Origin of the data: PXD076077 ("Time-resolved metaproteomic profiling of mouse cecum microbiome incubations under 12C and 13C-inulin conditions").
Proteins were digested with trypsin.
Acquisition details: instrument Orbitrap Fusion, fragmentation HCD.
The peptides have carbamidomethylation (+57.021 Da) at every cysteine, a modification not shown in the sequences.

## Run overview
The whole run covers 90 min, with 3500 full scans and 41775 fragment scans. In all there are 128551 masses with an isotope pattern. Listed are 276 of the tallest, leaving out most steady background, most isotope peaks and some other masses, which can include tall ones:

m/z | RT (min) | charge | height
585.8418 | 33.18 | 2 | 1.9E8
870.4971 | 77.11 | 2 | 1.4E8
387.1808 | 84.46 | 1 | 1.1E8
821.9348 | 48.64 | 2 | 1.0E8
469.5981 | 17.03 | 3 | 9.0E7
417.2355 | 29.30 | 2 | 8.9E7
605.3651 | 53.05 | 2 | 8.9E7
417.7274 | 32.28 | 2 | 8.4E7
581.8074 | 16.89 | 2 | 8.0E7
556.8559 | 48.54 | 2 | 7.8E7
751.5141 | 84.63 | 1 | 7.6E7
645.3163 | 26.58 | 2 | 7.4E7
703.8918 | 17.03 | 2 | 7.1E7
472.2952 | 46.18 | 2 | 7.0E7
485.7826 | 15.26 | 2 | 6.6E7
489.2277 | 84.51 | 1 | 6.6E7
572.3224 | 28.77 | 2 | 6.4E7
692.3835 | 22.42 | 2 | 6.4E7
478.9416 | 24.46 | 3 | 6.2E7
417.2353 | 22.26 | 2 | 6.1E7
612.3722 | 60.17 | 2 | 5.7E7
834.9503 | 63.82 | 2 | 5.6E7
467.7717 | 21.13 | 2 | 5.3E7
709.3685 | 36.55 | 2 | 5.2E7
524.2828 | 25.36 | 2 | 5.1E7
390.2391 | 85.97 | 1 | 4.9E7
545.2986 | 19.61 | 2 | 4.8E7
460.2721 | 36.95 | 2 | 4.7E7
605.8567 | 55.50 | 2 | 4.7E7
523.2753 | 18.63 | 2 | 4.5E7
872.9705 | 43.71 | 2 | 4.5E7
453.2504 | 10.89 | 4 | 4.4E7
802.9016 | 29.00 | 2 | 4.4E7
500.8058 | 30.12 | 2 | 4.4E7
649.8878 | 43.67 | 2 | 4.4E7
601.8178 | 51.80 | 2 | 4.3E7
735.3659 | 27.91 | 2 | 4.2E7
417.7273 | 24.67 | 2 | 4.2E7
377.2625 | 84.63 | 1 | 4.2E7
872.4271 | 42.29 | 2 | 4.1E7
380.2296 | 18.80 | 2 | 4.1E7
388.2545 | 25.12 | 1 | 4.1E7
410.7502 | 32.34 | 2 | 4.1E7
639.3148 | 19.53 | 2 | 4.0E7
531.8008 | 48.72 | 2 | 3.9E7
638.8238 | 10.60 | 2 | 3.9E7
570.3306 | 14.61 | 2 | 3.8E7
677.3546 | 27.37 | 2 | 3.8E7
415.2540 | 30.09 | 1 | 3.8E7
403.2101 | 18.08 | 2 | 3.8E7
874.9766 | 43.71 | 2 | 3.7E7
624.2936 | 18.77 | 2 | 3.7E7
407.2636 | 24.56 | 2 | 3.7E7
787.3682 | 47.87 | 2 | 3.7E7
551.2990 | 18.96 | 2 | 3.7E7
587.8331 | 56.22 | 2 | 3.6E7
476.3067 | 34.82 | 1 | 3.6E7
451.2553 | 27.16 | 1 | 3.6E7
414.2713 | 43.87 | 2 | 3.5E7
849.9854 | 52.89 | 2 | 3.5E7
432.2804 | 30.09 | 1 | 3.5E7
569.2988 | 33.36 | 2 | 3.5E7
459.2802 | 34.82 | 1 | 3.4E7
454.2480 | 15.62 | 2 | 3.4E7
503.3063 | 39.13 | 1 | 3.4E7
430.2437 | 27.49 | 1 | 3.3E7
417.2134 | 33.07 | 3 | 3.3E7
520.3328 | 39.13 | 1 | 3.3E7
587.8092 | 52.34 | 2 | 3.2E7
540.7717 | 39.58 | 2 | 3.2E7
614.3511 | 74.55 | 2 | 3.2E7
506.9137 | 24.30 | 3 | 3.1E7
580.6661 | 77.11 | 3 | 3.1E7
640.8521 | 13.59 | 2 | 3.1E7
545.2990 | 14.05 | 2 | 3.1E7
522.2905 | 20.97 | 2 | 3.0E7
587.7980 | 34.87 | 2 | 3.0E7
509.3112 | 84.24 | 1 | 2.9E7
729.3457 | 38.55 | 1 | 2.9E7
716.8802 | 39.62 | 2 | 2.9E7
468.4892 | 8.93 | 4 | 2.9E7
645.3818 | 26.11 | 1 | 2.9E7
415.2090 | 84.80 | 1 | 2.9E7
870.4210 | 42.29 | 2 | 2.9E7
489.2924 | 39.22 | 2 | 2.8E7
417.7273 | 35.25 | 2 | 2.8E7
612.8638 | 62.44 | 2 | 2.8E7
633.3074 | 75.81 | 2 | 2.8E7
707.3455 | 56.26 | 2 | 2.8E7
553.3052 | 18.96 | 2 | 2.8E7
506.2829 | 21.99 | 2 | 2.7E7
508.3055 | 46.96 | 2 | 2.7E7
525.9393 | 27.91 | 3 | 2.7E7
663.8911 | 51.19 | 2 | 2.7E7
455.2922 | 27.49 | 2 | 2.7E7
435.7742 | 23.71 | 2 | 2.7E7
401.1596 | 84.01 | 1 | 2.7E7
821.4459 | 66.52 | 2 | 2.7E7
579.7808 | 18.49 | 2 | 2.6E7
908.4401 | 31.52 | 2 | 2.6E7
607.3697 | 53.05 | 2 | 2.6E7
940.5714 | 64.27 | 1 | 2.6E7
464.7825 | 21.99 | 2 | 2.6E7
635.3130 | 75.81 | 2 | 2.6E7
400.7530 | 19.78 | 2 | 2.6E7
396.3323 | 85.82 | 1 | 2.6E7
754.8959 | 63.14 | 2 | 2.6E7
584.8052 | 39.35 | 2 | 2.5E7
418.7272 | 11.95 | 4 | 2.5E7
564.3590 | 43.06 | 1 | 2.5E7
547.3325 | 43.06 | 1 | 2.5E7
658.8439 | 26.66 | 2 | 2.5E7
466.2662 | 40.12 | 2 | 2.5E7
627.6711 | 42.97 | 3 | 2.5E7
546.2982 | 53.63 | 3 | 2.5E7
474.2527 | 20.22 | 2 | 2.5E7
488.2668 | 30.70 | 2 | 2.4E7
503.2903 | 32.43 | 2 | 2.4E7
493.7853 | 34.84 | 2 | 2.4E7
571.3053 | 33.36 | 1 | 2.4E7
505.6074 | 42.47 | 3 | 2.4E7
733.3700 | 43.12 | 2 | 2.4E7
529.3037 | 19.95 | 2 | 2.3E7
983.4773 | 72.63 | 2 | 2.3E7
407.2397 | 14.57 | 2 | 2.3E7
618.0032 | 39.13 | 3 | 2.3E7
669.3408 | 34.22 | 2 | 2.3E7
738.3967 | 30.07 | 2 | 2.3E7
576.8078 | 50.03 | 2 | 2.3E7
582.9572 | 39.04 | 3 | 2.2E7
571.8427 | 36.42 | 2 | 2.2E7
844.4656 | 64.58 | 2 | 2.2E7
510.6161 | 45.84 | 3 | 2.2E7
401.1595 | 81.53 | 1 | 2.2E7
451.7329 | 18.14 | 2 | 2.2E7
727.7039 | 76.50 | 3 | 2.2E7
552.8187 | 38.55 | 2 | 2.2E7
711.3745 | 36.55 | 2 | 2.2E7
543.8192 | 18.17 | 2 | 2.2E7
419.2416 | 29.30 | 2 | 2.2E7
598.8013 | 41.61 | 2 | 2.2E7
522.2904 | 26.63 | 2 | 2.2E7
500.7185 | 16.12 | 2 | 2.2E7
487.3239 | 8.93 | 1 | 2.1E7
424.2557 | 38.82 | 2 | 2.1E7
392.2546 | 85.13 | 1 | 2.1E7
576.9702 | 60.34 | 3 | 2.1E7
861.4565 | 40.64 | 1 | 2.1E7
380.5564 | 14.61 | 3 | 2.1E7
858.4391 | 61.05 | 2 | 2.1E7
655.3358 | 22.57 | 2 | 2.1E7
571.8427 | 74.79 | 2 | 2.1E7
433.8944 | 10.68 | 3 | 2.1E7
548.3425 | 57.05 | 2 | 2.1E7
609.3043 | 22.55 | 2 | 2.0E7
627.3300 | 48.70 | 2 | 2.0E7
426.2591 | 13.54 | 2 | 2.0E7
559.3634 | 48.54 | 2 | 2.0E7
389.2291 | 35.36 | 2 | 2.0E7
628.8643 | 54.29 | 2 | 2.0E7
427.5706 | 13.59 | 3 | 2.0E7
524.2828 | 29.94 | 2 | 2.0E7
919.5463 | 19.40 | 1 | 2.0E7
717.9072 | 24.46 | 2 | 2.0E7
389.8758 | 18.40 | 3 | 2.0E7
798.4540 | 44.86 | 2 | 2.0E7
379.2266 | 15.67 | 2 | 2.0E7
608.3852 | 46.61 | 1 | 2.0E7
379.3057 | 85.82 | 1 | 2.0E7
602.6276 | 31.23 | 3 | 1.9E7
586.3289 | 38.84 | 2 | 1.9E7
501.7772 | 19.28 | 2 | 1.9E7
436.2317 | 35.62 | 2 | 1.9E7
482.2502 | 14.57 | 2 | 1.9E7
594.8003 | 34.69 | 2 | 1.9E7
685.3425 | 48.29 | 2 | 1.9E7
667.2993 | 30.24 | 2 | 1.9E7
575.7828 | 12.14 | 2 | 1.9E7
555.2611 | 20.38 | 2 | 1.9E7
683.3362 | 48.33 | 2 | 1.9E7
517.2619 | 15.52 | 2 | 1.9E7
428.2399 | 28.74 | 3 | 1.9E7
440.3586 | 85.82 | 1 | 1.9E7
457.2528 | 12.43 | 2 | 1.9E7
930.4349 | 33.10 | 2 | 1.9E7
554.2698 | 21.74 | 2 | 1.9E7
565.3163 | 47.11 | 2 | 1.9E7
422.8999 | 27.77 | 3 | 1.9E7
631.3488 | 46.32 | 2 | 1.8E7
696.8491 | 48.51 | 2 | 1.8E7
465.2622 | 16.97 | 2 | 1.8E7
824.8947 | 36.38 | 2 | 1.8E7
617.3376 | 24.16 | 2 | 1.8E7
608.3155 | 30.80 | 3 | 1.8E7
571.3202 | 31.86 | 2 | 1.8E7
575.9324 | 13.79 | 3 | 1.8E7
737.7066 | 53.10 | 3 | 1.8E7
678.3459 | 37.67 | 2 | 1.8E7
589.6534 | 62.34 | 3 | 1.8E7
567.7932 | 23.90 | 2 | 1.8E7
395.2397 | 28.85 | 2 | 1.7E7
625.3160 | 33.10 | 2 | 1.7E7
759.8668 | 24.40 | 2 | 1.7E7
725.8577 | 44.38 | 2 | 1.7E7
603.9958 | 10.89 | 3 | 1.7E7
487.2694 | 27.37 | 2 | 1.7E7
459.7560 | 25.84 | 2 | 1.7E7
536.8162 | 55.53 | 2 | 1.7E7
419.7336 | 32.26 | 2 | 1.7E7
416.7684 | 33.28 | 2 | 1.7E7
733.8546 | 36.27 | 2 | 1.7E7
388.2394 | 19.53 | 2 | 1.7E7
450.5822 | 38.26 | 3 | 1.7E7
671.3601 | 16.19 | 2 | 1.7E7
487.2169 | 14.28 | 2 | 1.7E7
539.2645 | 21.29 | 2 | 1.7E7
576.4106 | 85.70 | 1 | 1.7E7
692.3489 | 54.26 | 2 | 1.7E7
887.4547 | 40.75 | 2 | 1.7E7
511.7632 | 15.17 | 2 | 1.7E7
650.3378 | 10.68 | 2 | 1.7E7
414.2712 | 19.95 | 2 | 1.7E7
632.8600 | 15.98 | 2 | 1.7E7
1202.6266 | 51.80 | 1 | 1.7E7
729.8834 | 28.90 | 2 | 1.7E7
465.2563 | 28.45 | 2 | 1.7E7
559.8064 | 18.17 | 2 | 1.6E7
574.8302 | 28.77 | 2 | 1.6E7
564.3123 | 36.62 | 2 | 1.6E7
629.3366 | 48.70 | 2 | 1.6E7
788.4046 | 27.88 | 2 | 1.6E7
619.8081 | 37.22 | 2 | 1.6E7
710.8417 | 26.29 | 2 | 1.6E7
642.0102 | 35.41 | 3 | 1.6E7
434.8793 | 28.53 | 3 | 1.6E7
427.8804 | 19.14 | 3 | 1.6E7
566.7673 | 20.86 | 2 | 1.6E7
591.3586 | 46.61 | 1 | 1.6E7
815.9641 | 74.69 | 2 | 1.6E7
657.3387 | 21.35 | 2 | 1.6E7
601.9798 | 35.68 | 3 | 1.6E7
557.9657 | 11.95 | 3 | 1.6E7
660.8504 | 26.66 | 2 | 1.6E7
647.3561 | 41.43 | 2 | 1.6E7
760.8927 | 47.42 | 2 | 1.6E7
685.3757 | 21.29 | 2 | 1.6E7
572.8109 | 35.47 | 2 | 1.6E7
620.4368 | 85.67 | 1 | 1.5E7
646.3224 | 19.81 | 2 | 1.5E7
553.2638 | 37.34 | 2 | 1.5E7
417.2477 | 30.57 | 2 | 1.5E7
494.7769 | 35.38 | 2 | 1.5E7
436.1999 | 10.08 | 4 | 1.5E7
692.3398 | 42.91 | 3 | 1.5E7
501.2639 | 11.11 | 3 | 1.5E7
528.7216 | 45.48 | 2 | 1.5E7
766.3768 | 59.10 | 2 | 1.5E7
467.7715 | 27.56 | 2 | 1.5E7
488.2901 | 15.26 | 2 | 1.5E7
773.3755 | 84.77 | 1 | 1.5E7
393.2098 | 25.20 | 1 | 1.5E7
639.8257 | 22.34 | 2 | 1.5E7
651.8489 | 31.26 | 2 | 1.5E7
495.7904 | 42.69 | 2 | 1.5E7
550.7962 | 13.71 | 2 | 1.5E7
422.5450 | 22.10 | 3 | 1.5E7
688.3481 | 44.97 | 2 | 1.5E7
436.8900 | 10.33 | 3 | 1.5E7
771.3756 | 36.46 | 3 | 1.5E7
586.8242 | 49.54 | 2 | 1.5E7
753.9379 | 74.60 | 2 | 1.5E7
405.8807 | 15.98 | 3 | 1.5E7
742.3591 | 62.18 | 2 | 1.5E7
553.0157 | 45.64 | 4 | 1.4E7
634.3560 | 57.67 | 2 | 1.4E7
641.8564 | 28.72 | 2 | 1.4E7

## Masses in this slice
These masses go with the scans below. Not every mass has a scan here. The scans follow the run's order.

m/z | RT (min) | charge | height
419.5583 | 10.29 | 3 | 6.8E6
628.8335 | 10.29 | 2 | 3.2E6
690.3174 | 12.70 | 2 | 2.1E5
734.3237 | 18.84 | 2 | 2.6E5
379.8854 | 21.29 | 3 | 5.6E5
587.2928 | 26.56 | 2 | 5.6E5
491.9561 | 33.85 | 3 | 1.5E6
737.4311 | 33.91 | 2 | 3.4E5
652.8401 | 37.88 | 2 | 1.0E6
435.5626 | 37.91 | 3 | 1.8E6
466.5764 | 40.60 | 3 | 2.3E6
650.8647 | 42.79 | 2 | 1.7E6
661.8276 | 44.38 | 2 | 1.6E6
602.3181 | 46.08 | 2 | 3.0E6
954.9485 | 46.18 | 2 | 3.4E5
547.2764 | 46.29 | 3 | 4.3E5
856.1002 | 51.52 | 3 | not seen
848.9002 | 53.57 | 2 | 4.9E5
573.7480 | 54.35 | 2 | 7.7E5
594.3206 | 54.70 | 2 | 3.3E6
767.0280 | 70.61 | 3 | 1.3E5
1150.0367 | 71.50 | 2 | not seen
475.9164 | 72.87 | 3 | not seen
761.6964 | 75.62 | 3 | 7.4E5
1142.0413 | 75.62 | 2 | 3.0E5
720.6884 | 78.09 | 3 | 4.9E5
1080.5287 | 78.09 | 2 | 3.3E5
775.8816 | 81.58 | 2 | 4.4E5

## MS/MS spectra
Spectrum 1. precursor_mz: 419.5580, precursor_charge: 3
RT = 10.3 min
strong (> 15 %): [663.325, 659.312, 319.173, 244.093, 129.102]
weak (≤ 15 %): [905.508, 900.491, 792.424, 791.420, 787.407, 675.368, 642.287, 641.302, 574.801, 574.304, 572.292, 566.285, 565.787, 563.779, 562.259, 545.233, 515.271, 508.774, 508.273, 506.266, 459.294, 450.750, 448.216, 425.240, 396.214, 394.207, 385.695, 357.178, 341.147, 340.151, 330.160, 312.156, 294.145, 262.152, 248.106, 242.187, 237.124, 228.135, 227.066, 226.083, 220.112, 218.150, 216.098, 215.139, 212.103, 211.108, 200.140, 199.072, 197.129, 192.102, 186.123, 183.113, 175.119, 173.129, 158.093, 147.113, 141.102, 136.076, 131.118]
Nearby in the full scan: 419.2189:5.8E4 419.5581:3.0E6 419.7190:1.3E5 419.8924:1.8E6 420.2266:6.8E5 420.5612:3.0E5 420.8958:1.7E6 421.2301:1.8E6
Matches:
1. LNELKPNEGSR	0.99
Peak labels:
y1 175.119
y2 262.152
y3 319.173
y4 448.216
y5 562.259
y6 659.312
y6++ 330.160
y7 787.407
y7++ 394.207
y8 900.491
y8++ 450.750
y9++ 515.271
y10++ 572.292
b2 228.135
b3 357.178
y1-NH3 158.093
y4-NH3++ 216.098
y5-NH3 545.233
y6-H2O 641.302
y6-NH3 642.287
y7-NH3++ 385.695
y9-H2O++ 506.266
y10-NH3++ 563.779
b2-NH3 211.108
b3-NH3 340.151
b7-NH3 792.424
a2 200.140
int PN 212.103
int NE-H2O 226.083
int LK 242.187
int NE 244.093
int PNE 341.147

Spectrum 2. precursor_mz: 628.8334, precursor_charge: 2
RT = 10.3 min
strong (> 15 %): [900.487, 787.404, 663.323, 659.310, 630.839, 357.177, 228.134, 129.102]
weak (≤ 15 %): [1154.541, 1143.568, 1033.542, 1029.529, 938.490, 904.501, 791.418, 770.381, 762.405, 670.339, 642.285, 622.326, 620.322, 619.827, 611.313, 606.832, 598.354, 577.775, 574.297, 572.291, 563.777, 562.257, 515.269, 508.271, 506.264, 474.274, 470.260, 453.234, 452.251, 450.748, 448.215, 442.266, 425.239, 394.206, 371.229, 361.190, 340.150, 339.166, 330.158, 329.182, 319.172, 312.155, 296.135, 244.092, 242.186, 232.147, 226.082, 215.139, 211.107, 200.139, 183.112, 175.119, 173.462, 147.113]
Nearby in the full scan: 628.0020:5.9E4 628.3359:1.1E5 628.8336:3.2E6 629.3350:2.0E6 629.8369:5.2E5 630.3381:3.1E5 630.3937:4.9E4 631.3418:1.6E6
The same neutral mass as scan 1, at another charge and at about the same time. Shared peaks include that scan's y6, y6++, y7, y7++, y8, y8++, y9++ and y10++.
Matches:
1. LNELKPNEGSR	0.99
Peak labels:
y1 175.119
y3 319.172
y4 448.215
y5 562.257
y6 659.310
y6++ 330.158
y7 787.404
y7++ 394.206
y8 900.487
y8++ 450.748
y9 1029.529
y9++ 515.269
y10 1143.568
y10++ 572.291
b2 228.134
b3 357.177
b4 470.260
b5 598.354
b8 938.490
y6-NH3 642.285
y7-NH3 770.381
y9-H2O++ 506.264
y10-NH3++ 563.777
b2-NH3 211.107
b3-H2O 339.166
b3-NH3 340.150
b4-H2O 452.251
b4-NH3 453.234
a2 200.139
a3 329.182
a4 442.266
prec-H2O++ 619.827
prec-NH3++ 620.322
int NE-H2O 226.082
int LK 242.186
int NE 244.092
int ELK 371.229

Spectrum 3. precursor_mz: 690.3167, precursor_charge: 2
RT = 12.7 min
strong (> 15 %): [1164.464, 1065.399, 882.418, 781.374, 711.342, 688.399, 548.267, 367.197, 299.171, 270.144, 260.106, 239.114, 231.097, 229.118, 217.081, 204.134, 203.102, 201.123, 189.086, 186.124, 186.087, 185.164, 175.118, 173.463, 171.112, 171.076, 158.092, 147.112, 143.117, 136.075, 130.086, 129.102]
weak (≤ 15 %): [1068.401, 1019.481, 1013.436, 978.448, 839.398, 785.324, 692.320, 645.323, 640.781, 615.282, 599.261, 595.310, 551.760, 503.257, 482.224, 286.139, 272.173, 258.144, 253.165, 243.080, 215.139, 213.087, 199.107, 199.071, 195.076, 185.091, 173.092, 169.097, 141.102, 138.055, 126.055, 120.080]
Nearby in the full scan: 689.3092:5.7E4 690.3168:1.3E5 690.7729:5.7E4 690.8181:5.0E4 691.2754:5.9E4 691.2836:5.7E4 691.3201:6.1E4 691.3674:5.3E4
Matches:
1. VCTHTADIDYGK	0.99
Peak labels:
y1 147.112
y2 204.134
y3 367.197
y4 482.224
y5 595.310
y7 781.374
y8 882.418
y9 1019.481
y11++ 640.781
b2 260.106
b5 599.261
b7 785.324
b9 1013.436
y1-H2O 129.102
y1-NH3 130.086
y2-H2O 186.124
y6-H2O 692.320
y10-H2O++ 551.760
imm(Y) 136.075

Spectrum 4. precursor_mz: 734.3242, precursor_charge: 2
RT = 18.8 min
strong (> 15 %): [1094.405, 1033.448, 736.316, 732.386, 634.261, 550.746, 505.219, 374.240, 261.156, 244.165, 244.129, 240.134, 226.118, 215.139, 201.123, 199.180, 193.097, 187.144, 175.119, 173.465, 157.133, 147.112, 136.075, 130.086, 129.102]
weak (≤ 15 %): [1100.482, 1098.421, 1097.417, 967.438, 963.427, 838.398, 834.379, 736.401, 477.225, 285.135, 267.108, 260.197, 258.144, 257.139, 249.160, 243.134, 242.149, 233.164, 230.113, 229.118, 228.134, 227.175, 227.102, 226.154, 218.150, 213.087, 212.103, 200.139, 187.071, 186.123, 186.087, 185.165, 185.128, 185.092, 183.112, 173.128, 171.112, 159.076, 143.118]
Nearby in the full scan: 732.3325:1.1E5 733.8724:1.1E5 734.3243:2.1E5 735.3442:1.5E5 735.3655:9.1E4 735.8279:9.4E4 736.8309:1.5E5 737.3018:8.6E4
Matches:
1. GYFHETDEDINK	0.99
Peak labels:
y1 147.112
y2 261.156
y3 374.240
y7 834.379
y8 963.427
y9 1100.482
y9++ 550.746
b4 505.219
b5 634.261
b9 1094.405
y1-H2O 129.102
y1-NH3 130.086
y2-NH3 244.129
a2 193.097
a4 477.225
imm(Y) 136.075

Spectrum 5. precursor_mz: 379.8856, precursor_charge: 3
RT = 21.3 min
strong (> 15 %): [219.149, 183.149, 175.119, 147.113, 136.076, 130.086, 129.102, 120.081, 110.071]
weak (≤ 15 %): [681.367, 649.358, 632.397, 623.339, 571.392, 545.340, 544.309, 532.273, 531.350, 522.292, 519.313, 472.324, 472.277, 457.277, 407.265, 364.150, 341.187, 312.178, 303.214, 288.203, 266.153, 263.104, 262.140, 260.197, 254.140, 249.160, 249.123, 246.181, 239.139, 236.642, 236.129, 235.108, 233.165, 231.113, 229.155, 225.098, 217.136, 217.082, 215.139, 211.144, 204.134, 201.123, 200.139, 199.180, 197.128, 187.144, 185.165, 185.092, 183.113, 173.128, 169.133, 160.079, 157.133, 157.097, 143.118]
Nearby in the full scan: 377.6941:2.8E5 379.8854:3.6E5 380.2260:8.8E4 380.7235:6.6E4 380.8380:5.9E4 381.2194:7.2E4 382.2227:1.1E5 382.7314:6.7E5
Matches:
1. VFPLHSPNVK	0.99
Peak labels:
y1 147.113
y2 246.181
y5 544.309
b4 457.277
b6 681.367
b6++ 341.187
y1-H2O 129.102
y1-NH3 130.086
y2-NH3 229.155
a2 219.149
imm(H) 110.071
imm(F) 120.081

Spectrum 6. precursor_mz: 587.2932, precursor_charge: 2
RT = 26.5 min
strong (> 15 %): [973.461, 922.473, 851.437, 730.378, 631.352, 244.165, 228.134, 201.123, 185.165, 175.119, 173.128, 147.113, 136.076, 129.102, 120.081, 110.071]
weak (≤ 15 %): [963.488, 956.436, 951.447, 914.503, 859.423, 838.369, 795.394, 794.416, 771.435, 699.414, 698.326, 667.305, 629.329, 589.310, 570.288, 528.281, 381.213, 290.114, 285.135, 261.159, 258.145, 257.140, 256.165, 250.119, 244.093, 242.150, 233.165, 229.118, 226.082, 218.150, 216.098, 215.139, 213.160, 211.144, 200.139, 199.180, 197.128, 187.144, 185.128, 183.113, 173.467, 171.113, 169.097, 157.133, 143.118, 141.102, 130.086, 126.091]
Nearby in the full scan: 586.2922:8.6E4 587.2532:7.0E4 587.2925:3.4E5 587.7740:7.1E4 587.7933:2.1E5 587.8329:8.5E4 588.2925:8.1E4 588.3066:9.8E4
Matches:
1. SLNETTFYAK	0.99
Peak labels:
y1 147.113
y2 218.150
y3 381.213
y4 528.281
y5 629.329
y6 730.378
y7 859.423
y8 973.461
b2 201.123
b8 956.436
y1-H2O 129.102
y1-NH3 130.086
y2-H2O 200.139
b2-H2O 183.113
a2 173.128
int NE-CO 216.098
int NE-H2O 226.082
int LN 228.134
int NE 244.093
imm(F) 120.081
imm(Y) 136.076

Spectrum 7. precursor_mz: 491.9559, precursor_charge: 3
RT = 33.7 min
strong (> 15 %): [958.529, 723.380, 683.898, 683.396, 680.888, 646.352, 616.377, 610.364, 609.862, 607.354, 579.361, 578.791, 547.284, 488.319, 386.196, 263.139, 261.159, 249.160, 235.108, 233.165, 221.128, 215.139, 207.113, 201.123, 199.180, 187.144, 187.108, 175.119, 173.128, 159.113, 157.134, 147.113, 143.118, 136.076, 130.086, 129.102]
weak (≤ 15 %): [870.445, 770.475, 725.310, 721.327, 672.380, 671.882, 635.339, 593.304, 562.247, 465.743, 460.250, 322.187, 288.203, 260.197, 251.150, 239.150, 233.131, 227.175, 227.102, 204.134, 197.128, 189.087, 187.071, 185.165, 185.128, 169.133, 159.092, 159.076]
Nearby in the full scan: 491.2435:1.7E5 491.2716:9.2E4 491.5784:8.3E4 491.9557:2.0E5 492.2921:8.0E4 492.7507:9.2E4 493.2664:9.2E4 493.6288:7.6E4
Matches:
1. IFVRPSGTQSLLR	0.95
Peak labels:
y1 175.119
y2 288.203
y4 488.319
y5 616.377
y9 958.529
y11++ 607.354
y12++ 680.888
b2 261.159
y12-H2O++ 671.882
y12-NH3++ 672.380
a2 233.165

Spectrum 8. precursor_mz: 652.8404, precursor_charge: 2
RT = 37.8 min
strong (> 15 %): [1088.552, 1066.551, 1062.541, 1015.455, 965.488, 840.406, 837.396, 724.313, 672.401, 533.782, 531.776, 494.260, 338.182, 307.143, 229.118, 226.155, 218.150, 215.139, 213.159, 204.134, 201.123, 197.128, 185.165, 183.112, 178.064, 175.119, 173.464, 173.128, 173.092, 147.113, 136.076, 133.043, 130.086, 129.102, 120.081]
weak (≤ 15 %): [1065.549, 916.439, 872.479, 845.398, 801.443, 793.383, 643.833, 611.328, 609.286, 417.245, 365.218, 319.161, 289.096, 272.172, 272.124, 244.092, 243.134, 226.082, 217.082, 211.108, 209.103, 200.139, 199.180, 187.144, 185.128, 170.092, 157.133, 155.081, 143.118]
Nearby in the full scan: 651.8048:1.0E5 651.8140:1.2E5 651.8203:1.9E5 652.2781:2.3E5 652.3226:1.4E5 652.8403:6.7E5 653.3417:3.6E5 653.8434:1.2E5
Matches:
1. ELPKLDDEFAK	0.99
Peak labels:
y1 147.113
y2 218.150
y3 365.218
y4 494.260
y5 609.286
y6 724.313
y7 837.396
y8 965.488
y9 1062.541
y9++ 531.776
b2 243.134
y1-H2O 129.102
y1-NH3 130.086
y2-H2O 200.139
y2-NH3 201.123
a2 215.139
prec-H2O++ 643.833
imm(F) 120.081

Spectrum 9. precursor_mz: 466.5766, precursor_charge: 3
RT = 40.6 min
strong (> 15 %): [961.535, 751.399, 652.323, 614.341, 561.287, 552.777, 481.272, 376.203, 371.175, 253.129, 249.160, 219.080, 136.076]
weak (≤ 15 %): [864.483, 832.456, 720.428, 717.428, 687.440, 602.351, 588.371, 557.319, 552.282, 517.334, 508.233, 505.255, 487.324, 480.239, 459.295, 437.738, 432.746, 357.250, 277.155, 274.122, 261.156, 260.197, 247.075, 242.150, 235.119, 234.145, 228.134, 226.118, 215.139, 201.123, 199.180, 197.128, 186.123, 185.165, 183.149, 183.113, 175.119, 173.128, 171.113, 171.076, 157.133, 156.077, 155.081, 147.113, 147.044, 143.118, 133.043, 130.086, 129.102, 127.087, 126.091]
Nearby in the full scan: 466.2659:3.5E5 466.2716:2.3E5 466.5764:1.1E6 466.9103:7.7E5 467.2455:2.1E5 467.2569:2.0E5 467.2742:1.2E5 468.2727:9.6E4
Matches:
1. YICPLHGPVWR	0.99
Peak labels:
y1 175.119
y4 557.319
y5 614.341
y6 751.399
y6++ 376.203
y7 864.483
y7++ 432.746
y8 961.535
y8++ 481.272
y9++ 561.287
b2 277.155
y9-NH3++ 552.777
a2 249.160
int GP-CO 127.087
int GP 155.081
int PV 197.128
int IC 274.122
int ICP 371.175
int CPLH 508.233
imm(C(cam)) 133.043
imm(Y) 136.076

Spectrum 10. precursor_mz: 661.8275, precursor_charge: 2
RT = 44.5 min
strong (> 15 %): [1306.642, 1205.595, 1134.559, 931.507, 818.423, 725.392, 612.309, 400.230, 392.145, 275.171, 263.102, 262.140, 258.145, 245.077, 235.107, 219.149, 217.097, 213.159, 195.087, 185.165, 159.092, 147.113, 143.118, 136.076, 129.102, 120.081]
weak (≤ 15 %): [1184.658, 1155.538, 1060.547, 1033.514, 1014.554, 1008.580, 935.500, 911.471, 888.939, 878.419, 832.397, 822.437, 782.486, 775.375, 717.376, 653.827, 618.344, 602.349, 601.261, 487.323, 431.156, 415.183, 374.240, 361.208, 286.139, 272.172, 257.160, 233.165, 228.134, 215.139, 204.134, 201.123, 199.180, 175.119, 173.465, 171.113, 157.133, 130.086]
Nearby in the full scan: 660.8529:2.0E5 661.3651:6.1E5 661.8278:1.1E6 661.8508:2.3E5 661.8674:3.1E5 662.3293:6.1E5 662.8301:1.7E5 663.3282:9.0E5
Matches:
1. FDELTDDLVQK	0.99
Peak labels:
y1 147.113
y2 275.171
y3 374.240
y4 487.323
y5 602.349
y6 717.376
y7 818.423
y8 931.507
y9 1060.547
b2 263.102
b3 392.145
y1-H2O 129.102
y1-NH3 130.086
y2-H2O 257.160
y2-NH3 258.145
a2 235.107
imm(F) 120.081

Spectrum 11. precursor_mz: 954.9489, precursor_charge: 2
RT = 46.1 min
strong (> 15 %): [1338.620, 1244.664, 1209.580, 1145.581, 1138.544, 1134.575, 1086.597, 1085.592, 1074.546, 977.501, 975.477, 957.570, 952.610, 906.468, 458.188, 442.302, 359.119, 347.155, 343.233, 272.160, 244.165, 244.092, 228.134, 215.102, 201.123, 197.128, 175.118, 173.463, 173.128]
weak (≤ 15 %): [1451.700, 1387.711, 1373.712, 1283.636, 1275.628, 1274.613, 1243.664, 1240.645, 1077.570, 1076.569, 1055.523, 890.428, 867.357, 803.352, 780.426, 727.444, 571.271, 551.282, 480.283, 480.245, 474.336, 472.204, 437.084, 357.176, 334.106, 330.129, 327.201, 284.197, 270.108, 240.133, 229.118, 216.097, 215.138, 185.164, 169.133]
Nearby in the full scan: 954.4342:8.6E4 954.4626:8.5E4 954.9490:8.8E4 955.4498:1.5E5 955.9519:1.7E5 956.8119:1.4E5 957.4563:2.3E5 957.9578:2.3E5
Matches:
1. VDDQLEAYEM[Oxidation]QEVPVK	0.99
Peak labels:
y3 343.233
y4 442.302
y8 975.477
y9 1138.544
y10 1209.580
y11 1338.620
y12 1451.700
b2 215.102
b3 330.129
b4 458.188
b5 571.271
y9-CH4SO 1074.546
y10-CH4SO 1145.581
y12-CH4SO 1387.711
int DQL 357.176
int DDQ 359.119
int DDQL 472.204
Apparently also in the isolation window: YGM[Oxidation]EGNYVAGANIAGFEK/2 at m/z 953.94, with y4 480.245, y5 551.282, y9 906.468, y10 977.501, y11 1076.569

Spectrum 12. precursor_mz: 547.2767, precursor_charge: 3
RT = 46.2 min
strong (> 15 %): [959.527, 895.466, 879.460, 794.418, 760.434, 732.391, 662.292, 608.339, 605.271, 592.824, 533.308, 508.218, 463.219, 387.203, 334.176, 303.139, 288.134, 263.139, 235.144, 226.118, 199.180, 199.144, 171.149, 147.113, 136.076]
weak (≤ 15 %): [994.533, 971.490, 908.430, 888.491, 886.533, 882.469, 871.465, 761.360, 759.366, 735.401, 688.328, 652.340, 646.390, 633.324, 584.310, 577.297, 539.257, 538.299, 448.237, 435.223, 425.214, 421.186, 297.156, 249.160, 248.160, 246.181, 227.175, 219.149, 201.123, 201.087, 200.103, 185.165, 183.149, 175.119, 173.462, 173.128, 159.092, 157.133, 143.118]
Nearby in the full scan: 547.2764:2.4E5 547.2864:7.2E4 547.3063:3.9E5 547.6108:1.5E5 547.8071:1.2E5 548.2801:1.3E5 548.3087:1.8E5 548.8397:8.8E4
Matches:
1. DKEFIVFVGPSGCGK	0.99
Peak labels:
y1 147.113
y4 421.186
y5 508.218
y6 605.271
y6++ 303.139
y7 662.292
y8 761.360
y9 908.430
b5 633.324
b6 732.391
b7 879.460
b2-H2O 226.118

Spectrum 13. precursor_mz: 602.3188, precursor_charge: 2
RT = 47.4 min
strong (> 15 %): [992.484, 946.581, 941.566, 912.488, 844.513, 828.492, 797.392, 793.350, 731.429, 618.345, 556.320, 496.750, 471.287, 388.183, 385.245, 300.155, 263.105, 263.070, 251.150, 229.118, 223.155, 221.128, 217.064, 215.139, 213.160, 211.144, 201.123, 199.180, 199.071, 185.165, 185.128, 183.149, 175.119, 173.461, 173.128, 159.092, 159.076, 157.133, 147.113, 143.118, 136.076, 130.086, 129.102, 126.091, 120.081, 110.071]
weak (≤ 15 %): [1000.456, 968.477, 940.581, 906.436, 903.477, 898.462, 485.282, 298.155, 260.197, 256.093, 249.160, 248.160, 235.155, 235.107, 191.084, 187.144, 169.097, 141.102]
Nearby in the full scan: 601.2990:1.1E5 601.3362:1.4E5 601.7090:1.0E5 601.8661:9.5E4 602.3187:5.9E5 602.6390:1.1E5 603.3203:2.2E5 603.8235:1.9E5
Matches:
1. M[Oxidation]DPLIQELTK	0.99
Peak labels:
y1 147.113
y2 248.160
y5 618.345
y6 731.429
y7 844.513
y8 941.566
y8++ 471.287
b2 263.070
y1-H2O 129.102
y1-NH3 130.086
b2-CH4SO 199.071

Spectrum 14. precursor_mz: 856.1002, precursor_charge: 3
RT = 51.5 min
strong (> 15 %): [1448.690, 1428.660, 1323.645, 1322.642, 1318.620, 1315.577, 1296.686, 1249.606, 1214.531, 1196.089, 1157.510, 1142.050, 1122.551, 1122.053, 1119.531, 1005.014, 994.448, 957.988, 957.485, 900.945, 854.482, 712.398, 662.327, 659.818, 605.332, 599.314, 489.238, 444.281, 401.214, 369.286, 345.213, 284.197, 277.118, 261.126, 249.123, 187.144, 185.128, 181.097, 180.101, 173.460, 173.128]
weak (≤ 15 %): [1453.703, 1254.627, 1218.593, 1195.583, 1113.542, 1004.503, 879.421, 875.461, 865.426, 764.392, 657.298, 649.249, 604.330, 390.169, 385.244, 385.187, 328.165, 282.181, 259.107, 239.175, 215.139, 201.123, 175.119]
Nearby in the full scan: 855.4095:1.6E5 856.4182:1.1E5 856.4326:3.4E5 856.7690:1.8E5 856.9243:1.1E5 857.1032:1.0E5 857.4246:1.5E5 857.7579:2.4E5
Matches:
1. IAVGGCPNNCVKPDLNDLGIVGQR	0.90
Peak labels:
y1 175.119
y12 1296.686
y18++ 1005.014
y20++ 1113.542
y21++ 1142.050
b2 185.128
b3 284.197
y23-NH3++ 1218.593

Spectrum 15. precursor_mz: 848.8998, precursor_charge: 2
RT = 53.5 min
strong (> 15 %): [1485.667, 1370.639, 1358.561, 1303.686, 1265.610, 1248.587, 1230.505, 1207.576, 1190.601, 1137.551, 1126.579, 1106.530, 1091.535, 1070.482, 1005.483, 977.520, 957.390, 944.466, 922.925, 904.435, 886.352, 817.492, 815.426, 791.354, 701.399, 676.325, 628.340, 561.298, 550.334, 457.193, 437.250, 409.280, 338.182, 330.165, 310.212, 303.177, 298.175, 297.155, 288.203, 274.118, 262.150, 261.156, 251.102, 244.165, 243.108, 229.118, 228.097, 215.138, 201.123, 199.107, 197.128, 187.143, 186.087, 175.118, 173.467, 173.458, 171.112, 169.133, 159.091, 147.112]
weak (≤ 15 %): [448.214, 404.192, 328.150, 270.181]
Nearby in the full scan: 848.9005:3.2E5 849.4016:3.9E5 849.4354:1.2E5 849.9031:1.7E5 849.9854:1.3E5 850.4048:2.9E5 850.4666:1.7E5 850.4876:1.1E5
Matches:
1. GSTWQCCPGLLVYR	0.99
Peak labels:
y1 175.118
y2 338.182
y3 437.250
y4 550.334
y7 817.492
y8 977.520
y9 1137.551
y10 1265.610
y10-NH3 1248.587
b3-H2O 228.097
imm(W) 159.091

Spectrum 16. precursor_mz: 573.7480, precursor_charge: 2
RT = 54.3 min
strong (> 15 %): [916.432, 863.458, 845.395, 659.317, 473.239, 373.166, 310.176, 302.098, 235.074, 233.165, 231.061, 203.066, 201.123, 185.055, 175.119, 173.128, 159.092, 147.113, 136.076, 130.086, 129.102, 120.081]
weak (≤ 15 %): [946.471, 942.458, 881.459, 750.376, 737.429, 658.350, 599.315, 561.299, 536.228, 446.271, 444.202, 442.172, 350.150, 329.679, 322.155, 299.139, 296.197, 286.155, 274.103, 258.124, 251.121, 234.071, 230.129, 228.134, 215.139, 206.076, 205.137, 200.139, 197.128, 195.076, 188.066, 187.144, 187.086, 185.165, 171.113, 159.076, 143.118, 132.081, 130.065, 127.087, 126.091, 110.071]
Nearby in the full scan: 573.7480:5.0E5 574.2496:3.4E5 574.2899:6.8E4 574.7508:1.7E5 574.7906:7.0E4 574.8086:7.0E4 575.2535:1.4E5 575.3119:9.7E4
Matches:
1. DDAWWYYK	0.99
Peak labels:
y1 147.113
y2 310.176
y3 473.239
y4 659.317
y5 845.395
y6 916.432
b2 231.061
b3 302.098
y1-H2O 129.102
y1-NH3 130.086
a2 203.066
a3 274.103
int AW-CO 230.129
int AW 258.124
int WY-CO 322.155
int WY 350.150
int WW 373.166
int AWW 444.202
int WWY 536.228
imm(Y) 136.076
imm(W) 159.092

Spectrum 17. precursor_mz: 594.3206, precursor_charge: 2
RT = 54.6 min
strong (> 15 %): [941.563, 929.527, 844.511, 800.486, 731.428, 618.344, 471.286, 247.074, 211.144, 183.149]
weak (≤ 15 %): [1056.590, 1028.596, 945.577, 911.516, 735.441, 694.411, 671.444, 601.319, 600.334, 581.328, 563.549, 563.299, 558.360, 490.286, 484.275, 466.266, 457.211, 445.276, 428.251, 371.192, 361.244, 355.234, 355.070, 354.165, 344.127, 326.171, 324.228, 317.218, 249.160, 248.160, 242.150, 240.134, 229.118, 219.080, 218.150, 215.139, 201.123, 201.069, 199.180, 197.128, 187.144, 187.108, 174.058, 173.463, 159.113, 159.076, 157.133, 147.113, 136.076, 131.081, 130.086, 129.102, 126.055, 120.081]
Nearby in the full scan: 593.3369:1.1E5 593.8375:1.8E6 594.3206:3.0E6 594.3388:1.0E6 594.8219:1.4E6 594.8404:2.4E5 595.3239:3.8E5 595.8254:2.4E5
Compared with scan 13, this peptide measures about 16.00 Da lighter. The peaks in common include scan 13's y1, y2, y5, y6, y7, y8 and y8++. Shifted by that mass: scan 13's b2 to 247.074.
Matches:
1. MDPLIQELTK	0.99
Peak labels:
y1 147.113
y2 248.160
y3 361.244
y4 490.286
y5 618.344
y6 731.428
y7 844.511
y8 941.563
y8++ 471.286
y9 1056.590
b2 247.074
b3 344.127
b4 457.211
y1-H2O 129.102
y1-NH3 130.086
y5-H2O 600.334
y5-NH3 601.319
a2 219.080
int PL-CO 183.149
int LT-CO 187.144
int LT-H2O 197.128
int PL 211.144
int LT 215.139
int IQ 242.150
int PLI 324.228
int DPL 326.171
int LIQ 355.234
int IQE 371.192
int LIQE 484.275
int PLIQE 581.328
int PLIQEL 694.411

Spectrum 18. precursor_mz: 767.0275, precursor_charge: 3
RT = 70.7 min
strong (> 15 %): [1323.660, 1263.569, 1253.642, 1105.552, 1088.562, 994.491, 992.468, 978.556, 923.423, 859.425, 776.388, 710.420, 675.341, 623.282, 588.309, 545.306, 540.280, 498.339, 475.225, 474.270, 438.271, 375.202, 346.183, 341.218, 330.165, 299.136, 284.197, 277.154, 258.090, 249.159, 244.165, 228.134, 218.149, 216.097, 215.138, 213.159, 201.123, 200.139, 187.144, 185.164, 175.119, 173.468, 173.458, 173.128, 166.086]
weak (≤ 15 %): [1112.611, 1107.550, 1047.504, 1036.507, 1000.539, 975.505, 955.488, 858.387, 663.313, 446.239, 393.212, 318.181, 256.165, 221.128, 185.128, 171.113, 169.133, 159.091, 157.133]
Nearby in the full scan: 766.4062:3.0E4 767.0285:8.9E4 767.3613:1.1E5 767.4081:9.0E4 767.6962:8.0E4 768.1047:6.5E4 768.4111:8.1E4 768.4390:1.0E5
Matches:
1. LGAGAFVCGEETALM[Oxidation]TSIEGNR	0.90
Peak labels:
y1 175.119
y3 346.183
y4 475.225
y5 588.309
y6 675.341
y8 923.423
y9 1036.507
y10 1107.550
b2 171.113
b13 1263.569
y8-CH4SO 859.425
int AFV 318.181
int SIE 330.165
int GAFV 375.202

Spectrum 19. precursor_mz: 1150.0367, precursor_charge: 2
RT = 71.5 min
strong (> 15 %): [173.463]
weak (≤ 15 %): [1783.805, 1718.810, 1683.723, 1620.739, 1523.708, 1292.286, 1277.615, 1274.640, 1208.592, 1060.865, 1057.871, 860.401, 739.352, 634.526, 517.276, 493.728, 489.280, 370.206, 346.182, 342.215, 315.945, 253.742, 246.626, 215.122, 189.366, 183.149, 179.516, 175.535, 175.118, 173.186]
Matches:
1. LGAGAFVCGEETALM[Oxidation]TSIEGNR	0.90
Peak labels:
y1 175.118
y3 346.182
y11 1208.592
y15 1683.723
b5 370.206
b6 517.276
a5 342.215
a6 489.280

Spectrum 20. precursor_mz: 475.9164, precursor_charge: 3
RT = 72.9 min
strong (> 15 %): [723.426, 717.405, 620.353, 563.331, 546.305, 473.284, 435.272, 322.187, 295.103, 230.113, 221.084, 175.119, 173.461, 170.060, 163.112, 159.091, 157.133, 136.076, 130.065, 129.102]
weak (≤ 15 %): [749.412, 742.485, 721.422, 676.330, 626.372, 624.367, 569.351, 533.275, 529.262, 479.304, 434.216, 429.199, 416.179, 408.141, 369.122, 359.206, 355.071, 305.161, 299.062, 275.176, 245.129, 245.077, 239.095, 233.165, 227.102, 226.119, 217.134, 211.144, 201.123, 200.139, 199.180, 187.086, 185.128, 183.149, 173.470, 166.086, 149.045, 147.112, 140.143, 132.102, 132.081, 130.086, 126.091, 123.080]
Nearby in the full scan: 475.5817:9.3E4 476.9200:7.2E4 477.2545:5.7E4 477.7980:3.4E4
Matches:
1. GDKDLFWQIFR picked at isotope +1	0.99
Peak labels:
y1 175.119
y2 322.187
y3 435.272
y4 563.331
y5 749.412
b4 416.179
b5 529.262
b6 676.330
y2-NH3 305.161
y4-NH3 546.305
imm(W) 159.091

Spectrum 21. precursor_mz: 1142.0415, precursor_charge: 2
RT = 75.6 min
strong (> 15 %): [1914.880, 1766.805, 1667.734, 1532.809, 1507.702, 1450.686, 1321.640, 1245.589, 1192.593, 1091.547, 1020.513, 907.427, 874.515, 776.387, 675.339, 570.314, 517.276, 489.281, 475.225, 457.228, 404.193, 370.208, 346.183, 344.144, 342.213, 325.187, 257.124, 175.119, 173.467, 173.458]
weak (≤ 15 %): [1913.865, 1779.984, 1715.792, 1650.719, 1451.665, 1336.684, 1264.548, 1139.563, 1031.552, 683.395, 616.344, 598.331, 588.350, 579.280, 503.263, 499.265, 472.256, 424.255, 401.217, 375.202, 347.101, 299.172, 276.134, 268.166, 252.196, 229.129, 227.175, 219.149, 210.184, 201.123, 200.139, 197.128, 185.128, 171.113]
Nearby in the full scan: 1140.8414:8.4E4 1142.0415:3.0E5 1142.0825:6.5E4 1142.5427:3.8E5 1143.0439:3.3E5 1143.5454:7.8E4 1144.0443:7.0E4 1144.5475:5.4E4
Against scan 19, the neutral mass is about 15.99 Da lighter. Recurring here: that scan's b5, b6, y1 and y3. Shifted by that mass: scan 19's y11 to 1192.593, y15 to 1667.734.
Matches:
1. LGAGAFVCGEETALMTSIEGNR	0.99
Peak labels:
y1 175.119
y3 346.183
y4 475.225
y6 675.339
y8 907.427
y9 1020.513
y10 1091.547
y11 1192.593
y12 1321.640
y13 1450.686
y15 1667.734
y16 1766.805
y17 1913.865
b2 171.113
b4 299.172
b5 370.208
b6 517.276
b7 616.344
b15 1507.702
y15-NH3 1650.719
b6-H2O 499.265
b7-H2O 598.331
a5 342.213
a6 489.281
a7 588.350
int AL 185.128
int SI 201.123
int GAGA 257.124
int GAF 276.134
int CGE 347.101
int GAFV 375.202
y17 13C 1914.880

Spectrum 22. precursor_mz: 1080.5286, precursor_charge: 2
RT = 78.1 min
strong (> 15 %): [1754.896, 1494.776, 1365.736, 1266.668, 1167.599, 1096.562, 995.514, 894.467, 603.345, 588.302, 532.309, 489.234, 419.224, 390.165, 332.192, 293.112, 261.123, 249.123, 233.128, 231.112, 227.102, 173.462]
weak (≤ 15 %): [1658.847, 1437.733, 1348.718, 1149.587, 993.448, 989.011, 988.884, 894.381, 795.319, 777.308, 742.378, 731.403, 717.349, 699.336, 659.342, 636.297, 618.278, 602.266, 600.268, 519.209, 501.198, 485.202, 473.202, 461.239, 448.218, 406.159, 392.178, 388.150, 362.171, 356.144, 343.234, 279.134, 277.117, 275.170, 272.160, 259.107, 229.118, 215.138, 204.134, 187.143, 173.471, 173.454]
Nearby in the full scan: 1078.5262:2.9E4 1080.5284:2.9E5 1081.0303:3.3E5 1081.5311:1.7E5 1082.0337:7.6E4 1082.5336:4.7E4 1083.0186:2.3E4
Matches:
1. EFEPYEVVATTYQAISGAGK	0.99
Peak labels:
y2 204.134
y3 275.170
y4 332.192
y5 419.224
y6 532.309
y7 603.345
y8 731.403
y9 894.467
y10 995.514
y11 1096.562
y12 1167.599
y13 1266.668
y14 1365.736
y15 1494.776
y17 1754.896
b2 277.117
b3 406.159
b6 795.319
b7 894.381
b8 993.448
y12-H2O 1149.587
y14-NH3 1348.718
b2-H2O 259.107
b3-H2O 388.150
b4-H2O 485.202
b6-H2O 777.308
a2 249.123
int EP 227.102
int EV 229.118
int PY-CO 233.128
int PY 261.123
int VAT 272.160
int YE 293.112
int EPY 390.165
int YEV 392.178
int PYEV 489.234
int EPYE 519.209
int PYEVV 588.302
int PYEVVA 659.342

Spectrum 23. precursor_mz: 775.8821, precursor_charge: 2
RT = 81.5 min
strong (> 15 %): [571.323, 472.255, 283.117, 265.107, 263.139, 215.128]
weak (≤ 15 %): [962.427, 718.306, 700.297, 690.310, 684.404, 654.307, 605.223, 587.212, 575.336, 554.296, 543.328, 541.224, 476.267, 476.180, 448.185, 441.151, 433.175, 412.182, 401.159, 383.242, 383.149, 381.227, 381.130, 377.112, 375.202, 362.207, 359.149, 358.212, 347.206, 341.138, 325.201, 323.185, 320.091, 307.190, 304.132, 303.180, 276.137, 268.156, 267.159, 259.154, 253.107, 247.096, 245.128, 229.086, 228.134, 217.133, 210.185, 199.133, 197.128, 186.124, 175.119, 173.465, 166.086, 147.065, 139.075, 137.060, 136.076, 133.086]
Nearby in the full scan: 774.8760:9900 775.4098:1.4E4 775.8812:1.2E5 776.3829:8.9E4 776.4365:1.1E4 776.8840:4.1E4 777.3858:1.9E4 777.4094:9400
Matches:
1. GDM[Oxidation]GVEIPFINVPF	0.99
Peak labels:
y1 166.086
y2 263.139
y3 362.207
b3 320.091
b4 377.112
b5 476.180
b6 605.223
b7 718.306
b9 962.427
y2-H2O 245.128
b5-CH4SO 412.182
b6-CH4SO 541.224
b6-H2O 587.212
b7-CH4SO 654.307
b7-H2O 700.297
a5 448.185
a7 690.310
int M[Oxidation]GV 304.132
int IPF 358.212
int FIN 375.202
int M[Oxidation]GVE 433.175
int PFIN 472.255
int PFINV 571.323

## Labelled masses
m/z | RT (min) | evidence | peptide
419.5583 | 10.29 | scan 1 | LNELKPNEGSR
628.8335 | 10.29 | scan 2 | LNELKPNEGSR
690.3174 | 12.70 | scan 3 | VCTHTADIDYGK
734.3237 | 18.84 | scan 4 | GYFHETDEDINK
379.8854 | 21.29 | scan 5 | VFPLHSPNVK
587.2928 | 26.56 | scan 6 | SLNETTFYAK
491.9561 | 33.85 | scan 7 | IFVRPSGTQSLLR
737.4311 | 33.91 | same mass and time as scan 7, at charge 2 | IFVRPSGTQSLLR
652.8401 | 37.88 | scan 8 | ELPKLDDEFAK
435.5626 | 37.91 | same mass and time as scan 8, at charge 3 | ELPKLDDEFAK
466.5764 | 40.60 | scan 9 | YICPLHGPVWR
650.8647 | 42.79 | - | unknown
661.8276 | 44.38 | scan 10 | FDELTDDLVQK
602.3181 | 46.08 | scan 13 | M[Oxidation]DPLIQELTK
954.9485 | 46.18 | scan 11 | VDDQLEAYEM[Oxidation]QEVPVK
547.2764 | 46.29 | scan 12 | DKEFIVFVGPSGCGK
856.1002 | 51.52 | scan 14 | IAVGGCPNNCVKPDLNDLGIVGQR
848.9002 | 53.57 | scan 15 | GSTWQCCPGLLVYR
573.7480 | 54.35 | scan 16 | DDAWWYYK
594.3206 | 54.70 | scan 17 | MDPLIQELTK
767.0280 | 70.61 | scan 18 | LGAGAFVCGEETALM[Oxidation]TSIEGNR
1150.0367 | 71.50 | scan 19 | LGAGAFVCGEETALM[Oxidation]TSIEGNR
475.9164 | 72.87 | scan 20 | GDKDLFWQIFR picked at isotope +1
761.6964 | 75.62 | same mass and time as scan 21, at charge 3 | LGAGAFVCGEETALMTSIEGNR
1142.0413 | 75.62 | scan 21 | LGAGAFVCGEETALMTSIEGNR
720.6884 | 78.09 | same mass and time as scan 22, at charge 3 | EFEPYEVVATTYQAISGAGK
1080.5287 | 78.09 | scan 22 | EFEPYEVVATTYQAISGAGK
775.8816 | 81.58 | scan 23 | GDM[Oxidation]GVEIPFINVPF